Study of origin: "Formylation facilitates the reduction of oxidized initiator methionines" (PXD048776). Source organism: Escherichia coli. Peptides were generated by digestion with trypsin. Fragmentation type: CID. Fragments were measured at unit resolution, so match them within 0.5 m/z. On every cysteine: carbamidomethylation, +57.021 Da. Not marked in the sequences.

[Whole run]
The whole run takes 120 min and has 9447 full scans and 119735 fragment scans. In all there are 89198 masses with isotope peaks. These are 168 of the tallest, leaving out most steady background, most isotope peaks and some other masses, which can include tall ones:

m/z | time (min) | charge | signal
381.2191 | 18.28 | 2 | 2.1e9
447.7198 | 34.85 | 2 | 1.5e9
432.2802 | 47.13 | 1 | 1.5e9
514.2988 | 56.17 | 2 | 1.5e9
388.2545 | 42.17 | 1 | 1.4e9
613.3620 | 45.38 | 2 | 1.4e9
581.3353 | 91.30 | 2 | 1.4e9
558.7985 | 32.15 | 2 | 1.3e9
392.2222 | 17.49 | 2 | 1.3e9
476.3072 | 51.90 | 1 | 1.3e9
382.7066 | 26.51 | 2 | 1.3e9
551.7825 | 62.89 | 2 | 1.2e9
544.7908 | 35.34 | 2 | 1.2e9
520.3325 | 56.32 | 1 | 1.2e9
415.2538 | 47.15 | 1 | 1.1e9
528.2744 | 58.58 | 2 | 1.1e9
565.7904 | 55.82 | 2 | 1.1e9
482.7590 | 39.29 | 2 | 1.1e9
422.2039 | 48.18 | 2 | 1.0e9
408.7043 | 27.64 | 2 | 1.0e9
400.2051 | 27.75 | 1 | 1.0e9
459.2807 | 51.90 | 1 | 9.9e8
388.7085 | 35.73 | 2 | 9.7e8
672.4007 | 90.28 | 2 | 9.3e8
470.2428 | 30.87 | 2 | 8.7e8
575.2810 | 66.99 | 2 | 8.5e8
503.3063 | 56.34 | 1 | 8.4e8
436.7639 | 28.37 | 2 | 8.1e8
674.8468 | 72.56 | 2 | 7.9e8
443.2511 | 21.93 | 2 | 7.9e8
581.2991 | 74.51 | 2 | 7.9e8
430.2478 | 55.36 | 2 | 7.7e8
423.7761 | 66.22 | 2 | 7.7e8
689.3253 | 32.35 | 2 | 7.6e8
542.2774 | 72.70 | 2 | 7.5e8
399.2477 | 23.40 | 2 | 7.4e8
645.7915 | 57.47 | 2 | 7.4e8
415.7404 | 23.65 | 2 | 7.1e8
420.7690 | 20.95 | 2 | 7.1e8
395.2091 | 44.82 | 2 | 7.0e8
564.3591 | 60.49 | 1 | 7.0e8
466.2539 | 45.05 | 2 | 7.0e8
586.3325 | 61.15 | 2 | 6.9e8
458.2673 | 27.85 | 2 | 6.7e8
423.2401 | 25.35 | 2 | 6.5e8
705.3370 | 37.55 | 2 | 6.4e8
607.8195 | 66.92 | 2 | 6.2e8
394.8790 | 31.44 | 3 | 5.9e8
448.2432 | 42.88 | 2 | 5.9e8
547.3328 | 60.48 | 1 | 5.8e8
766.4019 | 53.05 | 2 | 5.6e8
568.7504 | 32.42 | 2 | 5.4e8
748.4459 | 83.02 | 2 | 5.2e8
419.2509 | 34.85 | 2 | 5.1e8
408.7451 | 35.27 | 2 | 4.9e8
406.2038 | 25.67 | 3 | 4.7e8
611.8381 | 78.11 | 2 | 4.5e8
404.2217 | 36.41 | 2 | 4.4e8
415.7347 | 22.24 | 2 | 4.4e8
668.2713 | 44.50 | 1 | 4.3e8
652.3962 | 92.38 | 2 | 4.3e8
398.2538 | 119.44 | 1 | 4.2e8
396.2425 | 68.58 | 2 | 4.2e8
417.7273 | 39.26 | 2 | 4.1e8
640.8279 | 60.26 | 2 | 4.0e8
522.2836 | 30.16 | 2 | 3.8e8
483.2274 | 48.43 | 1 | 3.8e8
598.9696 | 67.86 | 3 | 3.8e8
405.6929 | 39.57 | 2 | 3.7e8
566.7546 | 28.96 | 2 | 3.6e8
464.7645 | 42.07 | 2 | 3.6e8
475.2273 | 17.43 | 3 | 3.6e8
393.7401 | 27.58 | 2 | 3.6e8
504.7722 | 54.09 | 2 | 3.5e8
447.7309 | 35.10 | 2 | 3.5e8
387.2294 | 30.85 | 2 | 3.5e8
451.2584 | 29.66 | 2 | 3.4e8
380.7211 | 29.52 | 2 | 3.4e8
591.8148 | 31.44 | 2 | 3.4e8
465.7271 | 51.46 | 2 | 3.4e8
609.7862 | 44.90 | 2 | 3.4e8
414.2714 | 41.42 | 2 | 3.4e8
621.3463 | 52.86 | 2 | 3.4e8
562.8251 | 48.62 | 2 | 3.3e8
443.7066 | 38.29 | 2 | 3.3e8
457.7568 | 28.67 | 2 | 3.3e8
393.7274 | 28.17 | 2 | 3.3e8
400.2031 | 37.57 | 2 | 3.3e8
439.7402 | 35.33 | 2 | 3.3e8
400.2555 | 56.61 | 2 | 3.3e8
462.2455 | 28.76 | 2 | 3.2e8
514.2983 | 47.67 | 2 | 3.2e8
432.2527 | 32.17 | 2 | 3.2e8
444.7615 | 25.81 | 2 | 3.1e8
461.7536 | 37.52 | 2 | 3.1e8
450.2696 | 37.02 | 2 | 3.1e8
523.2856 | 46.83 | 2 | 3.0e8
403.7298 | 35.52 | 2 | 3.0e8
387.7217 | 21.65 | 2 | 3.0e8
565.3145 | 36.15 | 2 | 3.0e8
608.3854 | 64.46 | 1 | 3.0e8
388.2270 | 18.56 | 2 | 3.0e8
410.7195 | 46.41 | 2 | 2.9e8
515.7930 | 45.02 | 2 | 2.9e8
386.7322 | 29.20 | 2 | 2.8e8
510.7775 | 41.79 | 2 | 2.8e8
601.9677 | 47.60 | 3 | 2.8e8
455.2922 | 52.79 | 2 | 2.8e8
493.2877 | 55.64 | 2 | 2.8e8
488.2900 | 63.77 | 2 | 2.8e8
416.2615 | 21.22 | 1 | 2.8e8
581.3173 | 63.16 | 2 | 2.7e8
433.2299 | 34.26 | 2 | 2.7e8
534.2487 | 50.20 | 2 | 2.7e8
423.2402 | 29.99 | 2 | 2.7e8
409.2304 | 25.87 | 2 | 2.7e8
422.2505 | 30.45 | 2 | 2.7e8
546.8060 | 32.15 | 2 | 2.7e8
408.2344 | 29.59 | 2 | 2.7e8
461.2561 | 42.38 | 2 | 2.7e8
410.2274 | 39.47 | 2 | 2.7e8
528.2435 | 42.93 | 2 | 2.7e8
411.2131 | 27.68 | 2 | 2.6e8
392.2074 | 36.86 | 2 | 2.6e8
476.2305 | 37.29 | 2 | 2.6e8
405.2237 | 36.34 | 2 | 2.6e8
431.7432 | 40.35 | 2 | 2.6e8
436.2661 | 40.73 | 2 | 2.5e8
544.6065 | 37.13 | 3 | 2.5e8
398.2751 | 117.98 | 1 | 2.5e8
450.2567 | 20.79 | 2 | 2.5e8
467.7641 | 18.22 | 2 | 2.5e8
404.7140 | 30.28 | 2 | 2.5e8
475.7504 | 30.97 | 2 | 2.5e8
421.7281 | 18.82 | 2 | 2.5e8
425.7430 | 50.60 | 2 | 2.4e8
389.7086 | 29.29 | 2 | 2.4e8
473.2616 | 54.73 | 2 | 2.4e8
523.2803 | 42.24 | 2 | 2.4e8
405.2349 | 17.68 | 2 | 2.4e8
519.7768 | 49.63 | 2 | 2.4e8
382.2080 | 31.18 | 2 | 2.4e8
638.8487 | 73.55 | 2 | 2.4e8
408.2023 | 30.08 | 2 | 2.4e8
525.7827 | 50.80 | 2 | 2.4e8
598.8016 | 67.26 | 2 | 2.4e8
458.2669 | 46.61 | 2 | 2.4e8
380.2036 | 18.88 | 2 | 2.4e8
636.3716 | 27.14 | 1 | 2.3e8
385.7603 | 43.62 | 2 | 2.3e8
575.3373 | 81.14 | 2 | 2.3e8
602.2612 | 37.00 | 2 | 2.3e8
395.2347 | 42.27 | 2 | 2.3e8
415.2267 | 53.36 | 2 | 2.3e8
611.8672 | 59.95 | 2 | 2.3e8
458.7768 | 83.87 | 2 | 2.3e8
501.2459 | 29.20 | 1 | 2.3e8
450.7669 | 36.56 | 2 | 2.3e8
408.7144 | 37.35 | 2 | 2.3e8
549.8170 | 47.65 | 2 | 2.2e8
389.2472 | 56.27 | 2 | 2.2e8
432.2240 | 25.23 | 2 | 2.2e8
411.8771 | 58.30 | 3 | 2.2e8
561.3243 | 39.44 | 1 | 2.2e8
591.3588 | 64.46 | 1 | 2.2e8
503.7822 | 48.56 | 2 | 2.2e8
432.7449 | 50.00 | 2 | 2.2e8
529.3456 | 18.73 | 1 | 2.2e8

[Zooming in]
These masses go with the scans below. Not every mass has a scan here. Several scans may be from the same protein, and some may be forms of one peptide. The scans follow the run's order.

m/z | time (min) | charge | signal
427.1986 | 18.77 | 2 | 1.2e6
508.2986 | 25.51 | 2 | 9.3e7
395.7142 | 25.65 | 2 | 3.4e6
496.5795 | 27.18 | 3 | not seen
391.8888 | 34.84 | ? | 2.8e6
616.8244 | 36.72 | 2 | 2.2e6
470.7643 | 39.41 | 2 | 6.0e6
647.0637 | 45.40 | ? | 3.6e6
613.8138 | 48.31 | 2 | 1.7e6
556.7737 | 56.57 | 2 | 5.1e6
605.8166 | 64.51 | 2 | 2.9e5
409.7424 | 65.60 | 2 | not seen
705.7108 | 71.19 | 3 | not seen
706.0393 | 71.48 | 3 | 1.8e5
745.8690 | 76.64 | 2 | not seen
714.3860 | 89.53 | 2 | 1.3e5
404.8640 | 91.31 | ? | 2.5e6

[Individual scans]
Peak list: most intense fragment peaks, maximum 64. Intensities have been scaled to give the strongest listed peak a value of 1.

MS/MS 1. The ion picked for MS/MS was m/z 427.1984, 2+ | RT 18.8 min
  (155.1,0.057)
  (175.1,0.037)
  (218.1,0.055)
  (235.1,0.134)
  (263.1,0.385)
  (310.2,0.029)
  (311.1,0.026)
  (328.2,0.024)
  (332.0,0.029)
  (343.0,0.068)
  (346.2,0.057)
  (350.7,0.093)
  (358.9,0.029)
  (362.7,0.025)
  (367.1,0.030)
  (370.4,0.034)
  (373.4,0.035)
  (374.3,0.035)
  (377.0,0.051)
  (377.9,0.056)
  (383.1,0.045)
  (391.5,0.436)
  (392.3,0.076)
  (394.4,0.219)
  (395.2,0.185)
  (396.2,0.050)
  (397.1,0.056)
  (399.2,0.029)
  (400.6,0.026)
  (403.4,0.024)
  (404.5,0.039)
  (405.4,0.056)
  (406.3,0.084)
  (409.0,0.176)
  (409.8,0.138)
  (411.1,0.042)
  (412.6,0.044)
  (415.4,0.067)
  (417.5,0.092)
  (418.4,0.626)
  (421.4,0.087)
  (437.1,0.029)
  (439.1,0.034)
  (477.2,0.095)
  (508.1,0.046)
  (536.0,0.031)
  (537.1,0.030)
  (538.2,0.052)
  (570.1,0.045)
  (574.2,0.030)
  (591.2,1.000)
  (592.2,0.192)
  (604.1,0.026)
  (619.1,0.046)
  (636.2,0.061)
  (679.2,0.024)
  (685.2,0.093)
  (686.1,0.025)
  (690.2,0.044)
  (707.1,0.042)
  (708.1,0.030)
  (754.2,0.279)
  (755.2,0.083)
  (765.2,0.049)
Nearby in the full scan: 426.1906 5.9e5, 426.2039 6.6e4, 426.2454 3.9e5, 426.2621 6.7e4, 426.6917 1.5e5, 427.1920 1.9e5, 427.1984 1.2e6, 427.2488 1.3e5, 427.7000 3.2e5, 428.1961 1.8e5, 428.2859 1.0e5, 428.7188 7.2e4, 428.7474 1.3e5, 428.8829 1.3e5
Peaks accounted for:
mz,ion
218.1,y2
235.1,a2
263.1,b2
328.2,y3-18
346.2,y3
418.4,parent-18^2
477.2,y4
508.1,b4
591.2,y5
592.2,y5 iso1
619.1,b5-17
636.2,b5
690.2,b6-17
754.2,y6
755.2,y6 iso1
What it could be:
1) VM(+31.99)NMQAK: 0.90

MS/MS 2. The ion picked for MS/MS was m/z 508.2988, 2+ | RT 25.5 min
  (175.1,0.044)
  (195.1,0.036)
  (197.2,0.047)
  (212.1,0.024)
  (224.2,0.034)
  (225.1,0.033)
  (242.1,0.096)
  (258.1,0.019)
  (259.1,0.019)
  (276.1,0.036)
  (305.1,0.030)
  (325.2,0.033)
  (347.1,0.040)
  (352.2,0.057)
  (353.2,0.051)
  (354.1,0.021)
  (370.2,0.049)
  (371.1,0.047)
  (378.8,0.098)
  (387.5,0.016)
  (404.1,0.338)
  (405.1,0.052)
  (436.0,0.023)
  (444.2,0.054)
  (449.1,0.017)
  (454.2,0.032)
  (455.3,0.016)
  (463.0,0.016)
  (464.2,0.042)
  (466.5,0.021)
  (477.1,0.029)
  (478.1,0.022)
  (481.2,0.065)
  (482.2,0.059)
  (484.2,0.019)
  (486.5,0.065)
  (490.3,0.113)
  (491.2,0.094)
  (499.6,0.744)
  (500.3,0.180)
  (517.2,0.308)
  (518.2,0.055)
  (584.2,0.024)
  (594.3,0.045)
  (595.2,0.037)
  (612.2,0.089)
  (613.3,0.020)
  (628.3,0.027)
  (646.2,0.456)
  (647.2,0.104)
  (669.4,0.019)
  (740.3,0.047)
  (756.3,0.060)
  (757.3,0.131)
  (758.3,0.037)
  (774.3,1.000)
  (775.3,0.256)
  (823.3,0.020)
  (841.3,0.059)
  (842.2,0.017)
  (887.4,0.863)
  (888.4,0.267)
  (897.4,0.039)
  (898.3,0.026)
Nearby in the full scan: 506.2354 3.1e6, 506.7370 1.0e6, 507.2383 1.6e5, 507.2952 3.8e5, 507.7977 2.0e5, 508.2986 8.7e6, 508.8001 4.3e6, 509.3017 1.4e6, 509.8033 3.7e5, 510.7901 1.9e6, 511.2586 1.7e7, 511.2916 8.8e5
Peaks accounted for:
mz,ion
175.1,y1
224.2,b2-18
242.1,b2
258.1,y2-18
276.1,y2
347.1,y3
352.2,b3-18
370.2,b3
378.8,y7-18^2
404.1,y4
405.1,y4 iso1
444.2,y8^2
481.2,b4-18
499.6,parent-18^2
517.2,y5
518.2,y5 iso1
584.2,a5
594.3,b5-18
612.2,b5
613.3,b5 iso1
628.3,y6-18
646.2,y6
647.2,y6 iso1
740.3,b7
756.3,y7-18
757.3,y7-17
758.3,y7-17 iso1
774.3,y7
775.3,y7 iso1
823.3,b8-18
841.3,b8
842.2,b8 iso1
887.4,y8
888.4,y8 iso1
What it could be:
1) KLQELGATR: 0.99

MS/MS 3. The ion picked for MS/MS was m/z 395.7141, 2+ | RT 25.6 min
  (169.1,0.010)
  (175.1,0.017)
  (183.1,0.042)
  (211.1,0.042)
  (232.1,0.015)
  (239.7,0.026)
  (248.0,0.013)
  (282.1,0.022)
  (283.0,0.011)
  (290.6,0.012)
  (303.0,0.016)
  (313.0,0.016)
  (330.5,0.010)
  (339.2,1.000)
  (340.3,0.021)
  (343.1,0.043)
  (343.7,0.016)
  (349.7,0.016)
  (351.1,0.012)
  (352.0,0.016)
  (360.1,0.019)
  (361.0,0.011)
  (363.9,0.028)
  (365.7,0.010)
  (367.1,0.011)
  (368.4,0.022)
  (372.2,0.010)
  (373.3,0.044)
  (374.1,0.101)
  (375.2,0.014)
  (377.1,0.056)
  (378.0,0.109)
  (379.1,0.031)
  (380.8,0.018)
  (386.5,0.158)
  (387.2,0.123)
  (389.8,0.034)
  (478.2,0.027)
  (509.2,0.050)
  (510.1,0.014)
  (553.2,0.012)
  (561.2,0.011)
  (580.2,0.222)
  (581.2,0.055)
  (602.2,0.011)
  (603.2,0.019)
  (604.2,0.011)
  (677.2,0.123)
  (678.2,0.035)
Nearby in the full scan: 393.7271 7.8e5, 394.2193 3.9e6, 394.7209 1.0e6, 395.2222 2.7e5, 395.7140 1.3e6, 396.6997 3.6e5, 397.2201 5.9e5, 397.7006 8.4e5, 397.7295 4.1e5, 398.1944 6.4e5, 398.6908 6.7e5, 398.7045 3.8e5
Peaks accounted for:
mz,ion
183.1,a2
211.1,b2
282.1,b3
339.2,y6^2
377.1,y3-18
386.5,parent-18^2
509.2,y4
510.1,y4 iso1
580.2,y5
581.2,y5 iso1
677.2,y6
678.2,y6 iso1
What it could be:
1) LPANYGR: 0.95

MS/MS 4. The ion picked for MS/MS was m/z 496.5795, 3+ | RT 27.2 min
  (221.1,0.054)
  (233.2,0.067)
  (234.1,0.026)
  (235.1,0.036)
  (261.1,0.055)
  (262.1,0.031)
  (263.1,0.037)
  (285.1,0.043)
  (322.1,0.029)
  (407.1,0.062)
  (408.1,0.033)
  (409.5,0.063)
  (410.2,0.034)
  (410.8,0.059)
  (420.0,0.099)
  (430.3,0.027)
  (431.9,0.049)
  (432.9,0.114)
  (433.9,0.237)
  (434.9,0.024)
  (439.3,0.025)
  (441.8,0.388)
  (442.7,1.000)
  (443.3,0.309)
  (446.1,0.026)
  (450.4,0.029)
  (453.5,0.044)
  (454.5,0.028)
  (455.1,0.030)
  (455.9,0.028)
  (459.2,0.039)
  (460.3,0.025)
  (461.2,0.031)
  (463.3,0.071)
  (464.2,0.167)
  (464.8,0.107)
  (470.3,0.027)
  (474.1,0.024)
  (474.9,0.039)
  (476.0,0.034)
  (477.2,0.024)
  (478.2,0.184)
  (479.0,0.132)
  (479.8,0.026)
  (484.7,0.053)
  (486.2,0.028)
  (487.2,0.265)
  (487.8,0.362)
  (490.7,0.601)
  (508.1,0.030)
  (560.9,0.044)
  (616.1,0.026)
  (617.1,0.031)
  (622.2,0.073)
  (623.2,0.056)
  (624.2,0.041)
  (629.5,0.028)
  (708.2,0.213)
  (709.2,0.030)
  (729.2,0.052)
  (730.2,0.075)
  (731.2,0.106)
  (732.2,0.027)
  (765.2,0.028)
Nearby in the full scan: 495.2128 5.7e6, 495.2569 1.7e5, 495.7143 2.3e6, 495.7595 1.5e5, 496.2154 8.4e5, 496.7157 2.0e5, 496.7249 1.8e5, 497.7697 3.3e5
Peaks accounted for: none
What it could be: unidentified

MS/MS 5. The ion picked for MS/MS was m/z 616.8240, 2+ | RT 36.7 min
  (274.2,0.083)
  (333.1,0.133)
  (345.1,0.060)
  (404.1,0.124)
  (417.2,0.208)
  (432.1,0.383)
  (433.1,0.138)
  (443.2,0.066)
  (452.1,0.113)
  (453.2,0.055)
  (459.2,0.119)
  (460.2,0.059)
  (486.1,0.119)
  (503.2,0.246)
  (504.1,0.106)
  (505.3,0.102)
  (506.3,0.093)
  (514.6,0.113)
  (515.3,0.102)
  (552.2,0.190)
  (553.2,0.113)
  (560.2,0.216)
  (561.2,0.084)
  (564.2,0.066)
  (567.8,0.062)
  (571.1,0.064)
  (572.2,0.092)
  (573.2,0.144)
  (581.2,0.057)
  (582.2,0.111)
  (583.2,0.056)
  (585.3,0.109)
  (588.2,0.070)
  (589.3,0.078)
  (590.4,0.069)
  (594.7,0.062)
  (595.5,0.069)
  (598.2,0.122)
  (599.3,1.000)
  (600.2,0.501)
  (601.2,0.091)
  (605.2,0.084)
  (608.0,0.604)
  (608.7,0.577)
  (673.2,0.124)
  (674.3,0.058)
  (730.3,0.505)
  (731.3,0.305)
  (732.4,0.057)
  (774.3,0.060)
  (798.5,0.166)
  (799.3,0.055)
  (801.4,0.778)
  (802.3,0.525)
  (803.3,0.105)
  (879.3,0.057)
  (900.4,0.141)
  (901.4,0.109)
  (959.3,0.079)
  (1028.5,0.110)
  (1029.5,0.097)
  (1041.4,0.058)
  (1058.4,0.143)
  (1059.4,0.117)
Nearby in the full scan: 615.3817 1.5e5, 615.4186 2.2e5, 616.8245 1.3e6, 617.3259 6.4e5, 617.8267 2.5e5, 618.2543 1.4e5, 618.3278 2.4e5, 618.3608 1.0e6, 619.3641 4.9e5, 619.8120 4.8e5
Peaks accounted for:
mz,ion
274.2,y2
333.1,b3
345.1,y3
404.1,a4
432.1,b4
433.1,b4 iso1
459.2,y4
486.1,b5-17
503.2,b5
504.1,b5 iso1
514.6,y10^2
560.2,y5
561.2,y5 iso1
598.2,b6-18
608.0,parent-18^2
608.7,parent-17^2
673.2,b7
674.3,b7 iso1
730.3,y7
731.3,y7 iso1
774.3,b8
801.4,y8
900.4,y9
959.3,b10
1028.5,y10
1041.4,b11-17
1058.4,b11
1059.4,b11 iso1
What it could be:
1) GM(+15.99)QVALGTNAVR: 0.99

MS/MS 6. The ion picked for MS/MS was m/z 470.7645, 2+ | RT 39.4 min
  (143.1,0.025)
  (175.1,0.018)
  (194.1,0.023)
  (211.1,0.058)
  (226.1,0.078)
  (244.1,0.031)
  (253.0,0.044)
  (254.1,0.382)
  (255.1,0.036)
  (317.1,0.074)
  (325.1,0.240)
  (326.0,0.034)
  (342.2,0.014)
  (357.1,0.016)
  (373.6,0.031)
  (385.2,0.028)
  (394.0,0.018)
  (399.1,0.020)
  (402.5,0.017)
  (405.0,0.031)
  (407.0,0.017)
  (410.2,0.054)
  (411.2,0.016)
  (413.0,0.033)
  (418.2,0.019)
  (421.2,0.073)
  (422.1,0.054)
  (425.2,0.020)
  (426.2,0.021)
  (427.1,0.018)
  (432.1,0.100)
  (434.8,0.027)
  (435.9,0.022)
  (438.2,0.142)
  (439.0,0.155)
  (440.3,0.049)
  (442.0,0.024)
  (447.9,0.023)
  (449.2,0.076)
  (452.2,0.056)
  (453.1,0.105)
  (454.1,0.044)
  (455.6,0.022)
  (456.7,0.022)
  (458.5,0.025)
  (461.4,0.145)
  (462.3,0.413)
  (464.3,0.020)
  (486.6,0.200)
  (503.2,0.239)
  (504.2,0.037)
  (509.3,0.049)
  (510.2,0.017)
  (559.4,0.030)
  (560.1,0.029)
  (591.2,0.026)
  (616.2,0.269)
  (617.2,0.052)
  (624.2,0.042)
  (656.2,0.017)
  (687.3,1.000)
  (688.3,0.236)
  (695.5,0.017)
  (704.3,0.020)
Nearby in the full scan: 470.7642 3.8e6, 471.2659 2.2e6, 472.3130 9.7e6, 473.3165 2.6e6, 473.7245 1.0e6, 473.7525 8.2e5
Peaks accounted for:
mz,ion
226.1,a2
254.1,b2
317.1,y3
325.1,b3
410.2,a4
421.2,b4-17
432.1,y4
438.2,b4
503.2,y5
504.2,y5 iso1
509.3,b5
510.2,b5 iso1
616.2,y6
617.2,y6 iso1
624.2,b6
687.3,y7
688.3,y7 iso1
What it could be:
1) (+26.02)-VQALADAAR: 0.85
2) other: 0.15

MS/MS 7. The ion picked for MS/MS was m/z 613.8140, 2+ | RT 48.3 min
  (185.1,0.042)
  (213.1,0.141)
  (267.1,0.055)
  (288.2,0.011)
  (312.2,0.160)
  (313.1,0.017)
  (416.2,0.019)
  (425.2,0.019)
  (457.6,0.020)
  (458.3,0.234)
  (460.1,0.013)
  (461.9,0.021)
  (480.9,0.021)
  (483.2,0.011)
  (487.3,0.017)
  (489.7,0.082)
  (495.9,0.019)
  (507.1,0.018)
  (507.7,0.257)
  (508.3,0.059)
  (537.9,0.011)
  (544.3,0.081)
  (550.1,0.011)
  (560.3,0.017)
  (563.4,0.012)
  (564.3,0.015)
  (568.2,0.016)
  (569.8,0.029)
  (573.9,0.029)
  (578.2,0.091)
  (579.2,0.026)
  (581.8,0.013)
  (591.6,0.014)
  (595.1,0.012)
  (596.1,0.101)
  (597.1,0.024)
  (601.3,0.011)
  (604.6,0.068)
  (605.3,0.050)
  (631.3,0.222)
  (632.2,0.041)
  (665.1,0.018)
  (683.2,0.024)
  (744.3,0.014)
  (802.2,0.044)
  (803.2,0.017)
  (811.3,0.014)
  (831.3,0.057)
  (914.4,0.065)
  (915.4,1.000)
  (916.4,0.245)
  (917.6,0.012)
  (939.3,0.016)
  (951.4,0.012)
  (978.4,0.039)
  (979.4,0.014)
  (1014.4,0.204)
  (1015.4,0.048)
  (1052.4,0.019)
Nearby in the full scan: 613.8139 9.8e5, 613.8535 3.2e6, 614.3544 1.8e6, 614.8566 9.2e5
Peaks accounted for:
mz,ion
489.7,y9^2
544.3,y5
578.2,b5-18
579.2,b5-18 iso1
596.1,b5
597.1,b5 iso1
631.3,y6
632.2,y6 iso1
683.2,b6
831.3,y8
978.4,y9
979.4,y9 iso1
What it could be:
1) TFM(+15.99)SISGAQIR: 0.99

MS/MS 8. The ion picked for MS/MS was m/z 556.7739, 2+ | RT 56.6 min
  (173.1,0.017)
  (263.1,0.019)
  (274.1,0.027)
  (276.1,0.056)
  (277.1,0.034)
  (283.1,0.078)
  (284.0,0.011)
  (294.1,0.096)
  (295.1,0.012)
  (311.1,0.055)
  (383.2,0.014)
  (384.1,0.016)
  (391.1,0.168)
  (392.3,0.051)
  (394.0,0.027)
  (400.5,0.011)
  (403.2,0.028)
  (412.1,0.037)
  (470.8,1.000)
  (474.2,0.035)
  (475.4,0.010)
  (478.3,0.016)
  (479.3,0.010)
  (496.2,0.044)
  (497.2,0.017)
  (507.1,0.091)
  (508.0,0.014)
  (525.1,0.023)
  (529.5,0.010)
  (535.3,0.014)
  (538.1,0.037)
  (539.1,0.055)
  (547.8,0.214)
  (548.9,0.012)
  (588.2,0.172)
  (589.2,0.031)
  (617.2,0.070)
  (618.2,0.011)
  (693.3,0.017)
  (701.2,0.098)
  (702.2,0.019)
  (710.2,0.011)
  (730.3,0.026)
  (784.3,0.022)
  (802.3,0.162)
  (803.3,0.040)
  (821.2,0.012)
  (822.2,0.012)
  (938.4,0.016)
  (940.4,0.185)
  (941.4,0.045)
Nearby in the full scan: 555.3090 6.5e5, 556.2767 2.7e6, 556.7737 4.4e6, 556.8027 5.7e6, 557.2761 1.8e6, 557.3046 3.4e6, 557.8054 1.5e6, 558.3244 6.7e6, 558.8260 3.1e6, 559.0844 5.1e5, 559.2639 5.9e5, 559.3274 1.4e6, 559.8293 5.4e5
Peaks accounted for:
mz,ion
274.1,y2
283.1,a2
311.1,b2
394.0,b3-18
403.2,y3
412.1,b3
474.2,y4
507.1,b4-18
508.0,b4-18 iso1
525.1,b4
547.8,parent-18^2
588.2,y5
589.2,y5 iso1
701.2,y6
702.2,y6 iso1
710.2,b6
784.3,y7-18
802.3,y7
803.3,y7 iso1
938.4,b8
What it could be:
1) M(+31.99)FTINAEVR: 0.90

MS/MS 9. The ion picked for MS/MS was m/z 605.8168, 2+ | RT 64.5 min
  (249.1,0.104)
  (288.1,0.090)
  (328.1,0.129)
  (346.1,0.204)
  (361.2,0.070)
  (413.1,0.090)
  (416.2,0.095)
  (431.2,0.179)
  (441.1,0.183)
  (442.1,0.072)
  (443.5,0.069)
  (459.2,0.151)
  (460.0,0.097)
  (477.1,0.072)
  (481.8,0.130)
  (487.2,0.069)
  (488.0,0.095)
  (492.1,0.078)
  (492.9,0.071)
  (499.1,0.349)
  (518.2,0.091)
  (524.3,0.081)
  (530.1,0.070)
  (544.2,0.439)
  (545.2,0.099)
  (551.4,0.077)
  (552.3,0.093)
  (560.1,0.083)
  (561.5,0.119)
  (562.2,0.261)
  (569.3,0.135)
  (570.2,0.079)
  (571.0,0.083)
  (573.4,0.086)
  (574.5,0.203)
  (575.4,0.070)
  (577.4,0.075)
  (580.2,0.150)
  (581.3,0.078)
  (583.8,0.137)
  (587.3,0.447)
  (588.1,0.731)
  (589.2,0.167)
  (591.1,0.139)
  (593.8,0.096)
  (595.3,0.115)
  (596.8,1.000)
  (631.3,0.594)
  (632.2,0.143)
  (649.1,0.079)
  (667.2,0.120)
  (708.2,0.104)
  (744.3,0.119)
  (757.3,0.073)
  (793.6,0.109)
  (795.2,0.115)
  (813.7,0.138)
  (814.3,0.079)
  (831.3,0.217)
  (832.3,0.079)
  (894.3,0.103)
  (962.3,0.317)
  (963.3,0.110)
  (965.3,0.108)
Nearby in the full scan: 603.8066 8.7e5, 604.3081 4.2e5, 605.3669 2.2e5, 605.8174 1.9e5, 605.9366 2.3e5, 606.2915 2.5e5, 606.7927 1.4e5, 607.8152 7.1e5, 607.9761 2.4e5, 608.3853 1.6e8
Compared with scan 7, the neutral mass is about 15.99 Da lighter. The peaks in common include that scan's y5, y6 and y8. Moved by the same mass, divided by the ion's charge: scan 7's b5 to 580.2, b6 to 667.2, y9 to 962.3, y9^2 to 481.8.
Peaks accounted for:
mz,ion
249.1,b2
288.1,y2
416.2,y3
481.8,y9^2
487.2,y4
544.2,y5
545.2,y5 iso1
562.2,b5-18
580.2,b5
596.8,parent-18^2
631.3,y6
632.2,y6 iso1
649.1,b6-18
667.2,b6
744.3,y7
795.2,b8
814.3,y8-17
831.3,y8
832.3,y8 iso1
962.3,y9
963.3,y9 iso1
What it could be:
1) TFMSISGAQIR: 0.99

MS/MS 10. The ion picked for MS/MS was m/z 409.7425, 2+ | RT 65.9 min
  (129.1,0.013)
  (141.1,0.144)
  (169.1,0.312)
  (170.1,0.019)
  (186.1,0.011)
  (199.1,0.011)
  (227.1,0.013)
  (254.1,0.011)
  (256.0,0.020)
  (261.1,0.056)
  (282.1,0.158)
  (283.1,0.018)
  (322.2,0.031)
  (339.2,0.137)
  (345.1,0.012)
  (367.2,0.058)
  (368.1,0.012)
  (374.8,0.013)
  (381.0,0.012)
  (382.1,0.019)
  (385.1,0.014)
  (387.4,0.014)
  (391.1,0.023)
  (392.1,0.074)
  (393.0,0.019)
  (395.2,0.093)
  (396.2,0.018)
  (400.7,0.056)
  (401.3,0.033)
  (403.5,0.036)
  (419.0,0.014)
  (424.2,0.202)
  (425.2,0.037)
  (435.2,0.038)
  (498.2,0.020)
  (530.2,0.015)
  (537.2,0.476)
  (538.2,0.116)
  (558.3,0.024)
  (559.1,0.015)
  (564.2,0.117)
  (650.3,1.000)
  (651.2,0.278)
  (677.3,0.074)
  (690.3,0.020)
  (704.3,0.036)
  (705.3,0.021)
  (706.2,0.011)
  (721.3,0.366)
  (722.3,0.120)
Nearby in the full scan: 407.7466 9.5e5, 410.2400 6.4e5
Peaks accounted for:
mz,ion
141.1,a2
169.1,b2
261.1,y3
282.1,b3
367.2,a4
395.2,b4
396.2,b4 iso1
400.7,parent-18^2
424.2,y4
425.2,y4 iso1
537.2,y5
538.2,y5 iso1
558.3,b5
650.3,y6
651.2,y6 iso1
704.3,y7-17
705.3,y7-17 iso1
721.3,y7
722.3,y7 iso1
What it could be:
1) PAIIYGGK: 0.99

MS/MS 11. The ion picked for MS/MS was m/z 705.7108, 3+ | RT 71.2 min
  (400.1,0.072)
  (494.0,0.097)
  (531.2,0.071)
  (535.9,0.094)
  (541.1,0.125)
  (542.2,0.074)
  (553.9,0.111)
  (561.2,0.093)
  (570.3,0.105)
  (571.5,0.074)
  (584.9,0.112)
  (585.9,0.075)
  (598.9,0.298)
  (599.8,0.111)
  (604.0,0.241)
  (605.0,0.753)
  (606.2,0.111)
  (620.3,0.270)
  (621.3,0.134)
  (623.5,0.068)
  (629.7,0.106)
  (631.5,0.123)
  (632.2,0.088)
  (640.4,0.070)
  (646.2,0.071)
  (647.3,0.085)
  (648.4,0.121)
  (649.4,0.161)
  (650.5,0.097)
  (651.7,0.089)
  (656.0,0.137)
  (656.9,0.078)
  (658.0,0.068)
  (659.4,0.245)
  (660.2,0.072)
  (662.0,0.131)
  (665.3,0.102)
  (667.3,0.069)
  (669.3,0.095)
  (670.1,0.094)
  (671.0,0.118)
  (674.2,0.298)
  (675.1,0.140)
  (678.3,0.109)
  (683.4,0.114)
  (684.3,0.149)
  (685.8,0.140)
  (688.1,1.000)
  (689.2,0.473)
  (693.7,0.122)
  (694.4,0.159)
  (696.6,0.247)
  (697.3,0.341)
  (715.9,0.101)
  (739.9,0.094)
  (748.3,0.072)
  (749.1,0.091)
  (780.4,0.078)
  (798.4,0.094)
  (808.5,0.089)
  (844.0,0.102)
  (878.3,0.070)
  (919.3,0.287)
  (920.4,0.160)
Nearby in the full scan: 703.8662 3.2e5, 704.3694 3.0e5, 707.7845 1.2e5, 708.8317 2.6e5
Peaks accounted for:
mz,ion
598.9,b12^2
620.3,y5
621.3,y5 iso1
656.0,b13^2
659.4,y12^2
667.3,b7-18
684.3,b14^2
715.9,y13^2
780.4,b8-18
798.4,b8
808.5,y15^2
844.0,y16^2
919.3,y8
920.4,y8 iso1
What it could be:
1) LTTIANALGNNINGQPVNYK: 0.90

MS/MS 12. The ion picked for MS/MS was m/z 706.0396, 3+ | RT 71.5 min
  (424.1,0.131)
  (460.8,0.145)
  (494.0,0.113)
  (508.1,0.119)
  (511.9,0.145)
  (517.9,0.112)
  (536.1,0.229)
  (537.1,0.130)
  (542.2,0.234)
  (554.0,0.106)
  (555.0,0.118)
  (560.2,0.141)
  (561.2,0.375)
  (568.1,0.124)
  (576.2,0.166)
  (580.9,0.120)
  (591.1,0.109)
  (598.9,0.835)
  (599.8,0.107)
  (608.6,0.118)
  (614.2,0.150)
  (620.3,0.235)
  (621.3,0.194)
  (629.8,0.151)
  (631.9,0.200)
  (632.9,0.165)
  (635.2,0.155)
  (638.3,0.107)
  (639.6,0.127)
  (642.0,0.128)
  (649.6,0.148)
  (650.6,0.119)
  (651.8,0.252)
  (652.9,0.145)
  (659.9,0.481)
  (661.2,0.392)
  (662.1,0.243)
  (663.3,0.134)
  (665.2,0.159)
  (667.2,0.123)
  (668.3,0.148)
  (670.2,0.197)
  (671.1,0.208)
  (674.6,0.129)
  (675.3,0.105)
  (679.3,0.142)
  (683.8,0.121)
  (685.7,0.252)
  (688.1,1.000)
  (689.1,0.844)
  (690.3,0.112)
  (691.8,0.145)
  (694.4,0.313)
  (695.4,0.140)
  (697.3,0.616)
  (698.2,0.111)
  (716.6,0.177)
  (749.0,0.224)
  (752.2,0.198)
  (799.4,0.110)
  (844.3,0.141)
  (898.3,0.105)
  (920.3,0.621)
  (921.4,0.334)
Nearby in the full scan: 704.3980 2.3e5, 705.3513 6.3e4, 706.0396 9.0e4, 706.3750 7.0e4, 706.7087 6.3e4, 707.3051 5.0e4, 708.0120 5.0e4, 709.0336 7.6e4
Peaks accounted for:
mz,ion
424.1,y3
598.9,b12^2
614.2,b6
620.3,y5
659.9,y12^2
749.0,b15^2
920.3,y8
921.4,y8 iso1
What it could be:
1) LTTIANALGNNIN(+0.98)GQPVNYK: 0.65
2) other: 0.35

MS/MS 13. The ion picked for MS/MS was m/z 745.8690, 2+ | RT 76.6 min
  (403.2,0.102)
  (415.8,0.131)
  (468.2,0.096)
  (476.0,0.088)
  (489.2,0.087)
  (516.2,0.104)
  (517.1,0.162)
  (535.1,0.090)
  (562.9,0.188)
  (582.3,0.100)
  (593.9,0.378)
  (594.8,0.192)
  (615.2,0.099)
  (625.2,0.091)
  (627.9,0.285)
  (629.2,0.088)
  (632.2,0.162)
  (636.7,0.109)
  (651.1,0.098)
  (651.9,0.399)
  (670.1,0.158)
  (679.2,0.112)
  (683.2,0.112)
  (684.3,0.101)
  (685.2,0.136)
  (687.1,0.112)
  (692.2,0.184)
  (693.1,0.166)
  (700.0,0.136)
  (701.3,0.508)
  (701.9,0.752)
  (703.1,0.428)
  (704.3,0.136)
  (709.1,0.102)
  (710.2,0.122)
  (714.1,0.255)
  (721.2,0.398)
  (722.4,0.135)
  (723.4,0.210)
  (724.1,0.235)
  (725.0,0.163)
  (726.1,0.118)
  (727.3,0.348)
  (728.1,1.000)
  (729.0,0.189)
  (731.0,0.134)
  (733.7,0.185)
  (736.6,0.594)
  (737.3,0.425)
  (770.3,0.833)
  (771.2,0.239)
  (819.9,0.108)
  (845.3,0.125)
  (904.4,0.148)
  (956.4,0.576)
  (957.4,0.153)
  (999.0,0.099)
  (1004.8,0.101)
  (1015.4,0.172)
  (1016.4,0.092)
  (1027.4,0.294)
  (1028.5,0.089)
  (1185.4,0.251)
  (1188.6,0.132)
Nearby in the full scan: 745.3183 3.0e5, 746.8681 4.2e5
Peaks accounted for:
mz,ion
489.2,y4
517.1,b6-18
535.1,b6
721.2,b7
736.6,parent-18^2
770.3,y7
771.2,y7 iso1
956.4,y8
957.4,y8 iso1
1027.4,y9
1028.5,y9 iso1
1185.4,y11
What it could be:
1) M(+15.99)SASAAWPALLNDK: 0.90

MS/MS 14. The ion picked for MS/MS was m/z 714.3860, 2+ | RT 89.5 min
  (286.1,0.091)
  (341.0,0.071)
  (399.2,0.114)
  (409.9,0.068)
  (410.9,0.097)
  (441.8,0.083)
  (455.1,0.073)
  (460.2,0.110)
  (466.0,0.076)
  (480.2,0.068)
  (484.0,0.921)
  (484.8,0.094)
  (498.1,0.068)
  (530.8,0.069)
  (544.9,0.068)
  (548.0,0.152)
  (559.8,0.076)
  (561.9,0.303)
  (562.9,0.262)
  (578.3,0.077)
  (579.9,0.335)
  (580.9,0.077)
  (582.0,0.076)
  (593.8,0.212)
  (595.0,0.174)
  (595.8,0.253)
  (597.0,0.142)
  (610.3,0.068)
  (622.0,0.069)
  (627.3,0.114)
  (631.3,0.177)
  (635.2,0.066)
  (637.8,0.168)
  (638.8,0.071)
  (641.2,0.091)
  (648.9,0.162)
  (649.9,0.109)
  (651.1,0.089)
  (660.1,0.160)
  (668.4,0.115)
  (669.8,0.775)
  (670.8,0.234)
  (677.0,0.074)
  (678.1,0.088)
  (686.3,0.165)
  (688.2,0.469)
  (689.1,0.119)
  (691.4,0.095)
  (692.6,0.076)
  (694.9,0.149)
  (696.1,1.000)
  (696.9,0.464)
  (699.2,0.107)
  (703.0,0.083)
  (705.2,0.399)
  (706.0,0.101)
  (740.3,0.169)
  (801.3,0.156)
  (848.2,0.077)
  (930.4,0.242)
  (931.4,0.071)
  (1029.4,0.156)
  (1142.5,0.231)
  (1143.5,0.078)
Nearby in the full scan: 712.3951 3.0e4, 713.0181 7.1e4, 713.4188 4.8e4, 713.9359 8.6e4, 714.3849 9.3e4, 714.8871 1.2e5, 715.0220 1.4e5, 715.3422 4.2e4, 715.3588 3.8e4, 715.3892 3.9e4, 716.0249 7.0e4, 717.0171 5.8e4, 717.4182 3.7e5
Peaks accounted for:
mz,ion
286.1,b2
399.2,b3
460.2,y4
480.2,b4-18
498.1,b4
627.3,b5
631.3,y6
688.2,y7
689.1,y7 iso1
705.2,parent-18^2
740.3,b6
801.3,y8
930.4,y9
931.4,y9 iso1
1029.4,y10
1142.5,y11
1143.5,y11 iso1
What it could be:
1) WVLVELGGNDGLR: 0.99

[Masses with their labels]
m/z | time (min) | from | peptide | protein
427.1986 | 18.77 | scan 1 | VM(+31.99)NMQAK | rplY
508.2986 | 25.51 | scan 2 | KLQELGATR | rplR
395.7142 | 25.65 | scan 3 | LPANYGR | tesA
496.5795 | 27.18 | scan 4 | unknown | -
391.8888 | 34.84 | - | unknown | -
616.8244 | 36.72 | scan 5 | GM(+15.99)QVALGTNAVR | loiP
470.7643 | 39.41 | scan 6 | (+26.02)-VQALADAAR | rplR
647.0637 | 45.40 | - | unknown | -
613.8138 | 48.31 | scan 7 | TFM(+15.99)SISGAQIR | nadR
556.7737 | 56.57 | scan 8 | M(+31.99)FTINAEVR | rplY
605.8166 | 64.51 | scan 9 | TFMSISGAQIR | nadR
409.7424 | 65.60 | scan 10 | PAIIYGGK | rplY
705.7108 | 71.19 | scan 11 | LTTIANALGNNINGQPVNYK | loiP
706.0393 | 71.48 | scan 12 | LTTIANALGNNIN(+0.98)GQPVNYK (uncertain) | loiP, if the peptide is right
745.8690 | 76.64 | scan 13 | M(+15.99)SASAAWPALLNDK | tesA
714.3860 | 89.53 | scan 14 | WVLVELGGNDGLR | tesA
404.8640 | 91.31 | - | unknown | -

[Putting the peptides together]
- Scans 1, 8 and 10: 3 peptides of Large ribosomal subunit protein bL25 (rplY, P68919). These scans cover residues 1-9, 27-34 and 47-53 of its 94 residues.
- Scans 2 and 6: 2 peptides of Large ribosomal subunit protein uL18 (rplR, P0C020). These scans cover residues 17-25 and 103-111 of its 117 residues.
- Scans 3, 13 and 14: 3 peptides of Thioesterase 1/protease 1/lysophospholipase L1 (tesA, P0ADA1). These scans cover residues 43-56, 91-103 and 135-141 of its 208 residues.
- Scans 5 and 11: 2 peptides of Metalloprotease LoiP (loiP, P25894). These scans cover residues 73-92 and 143-154 of its 252 residues. Scan 12 may belong here too.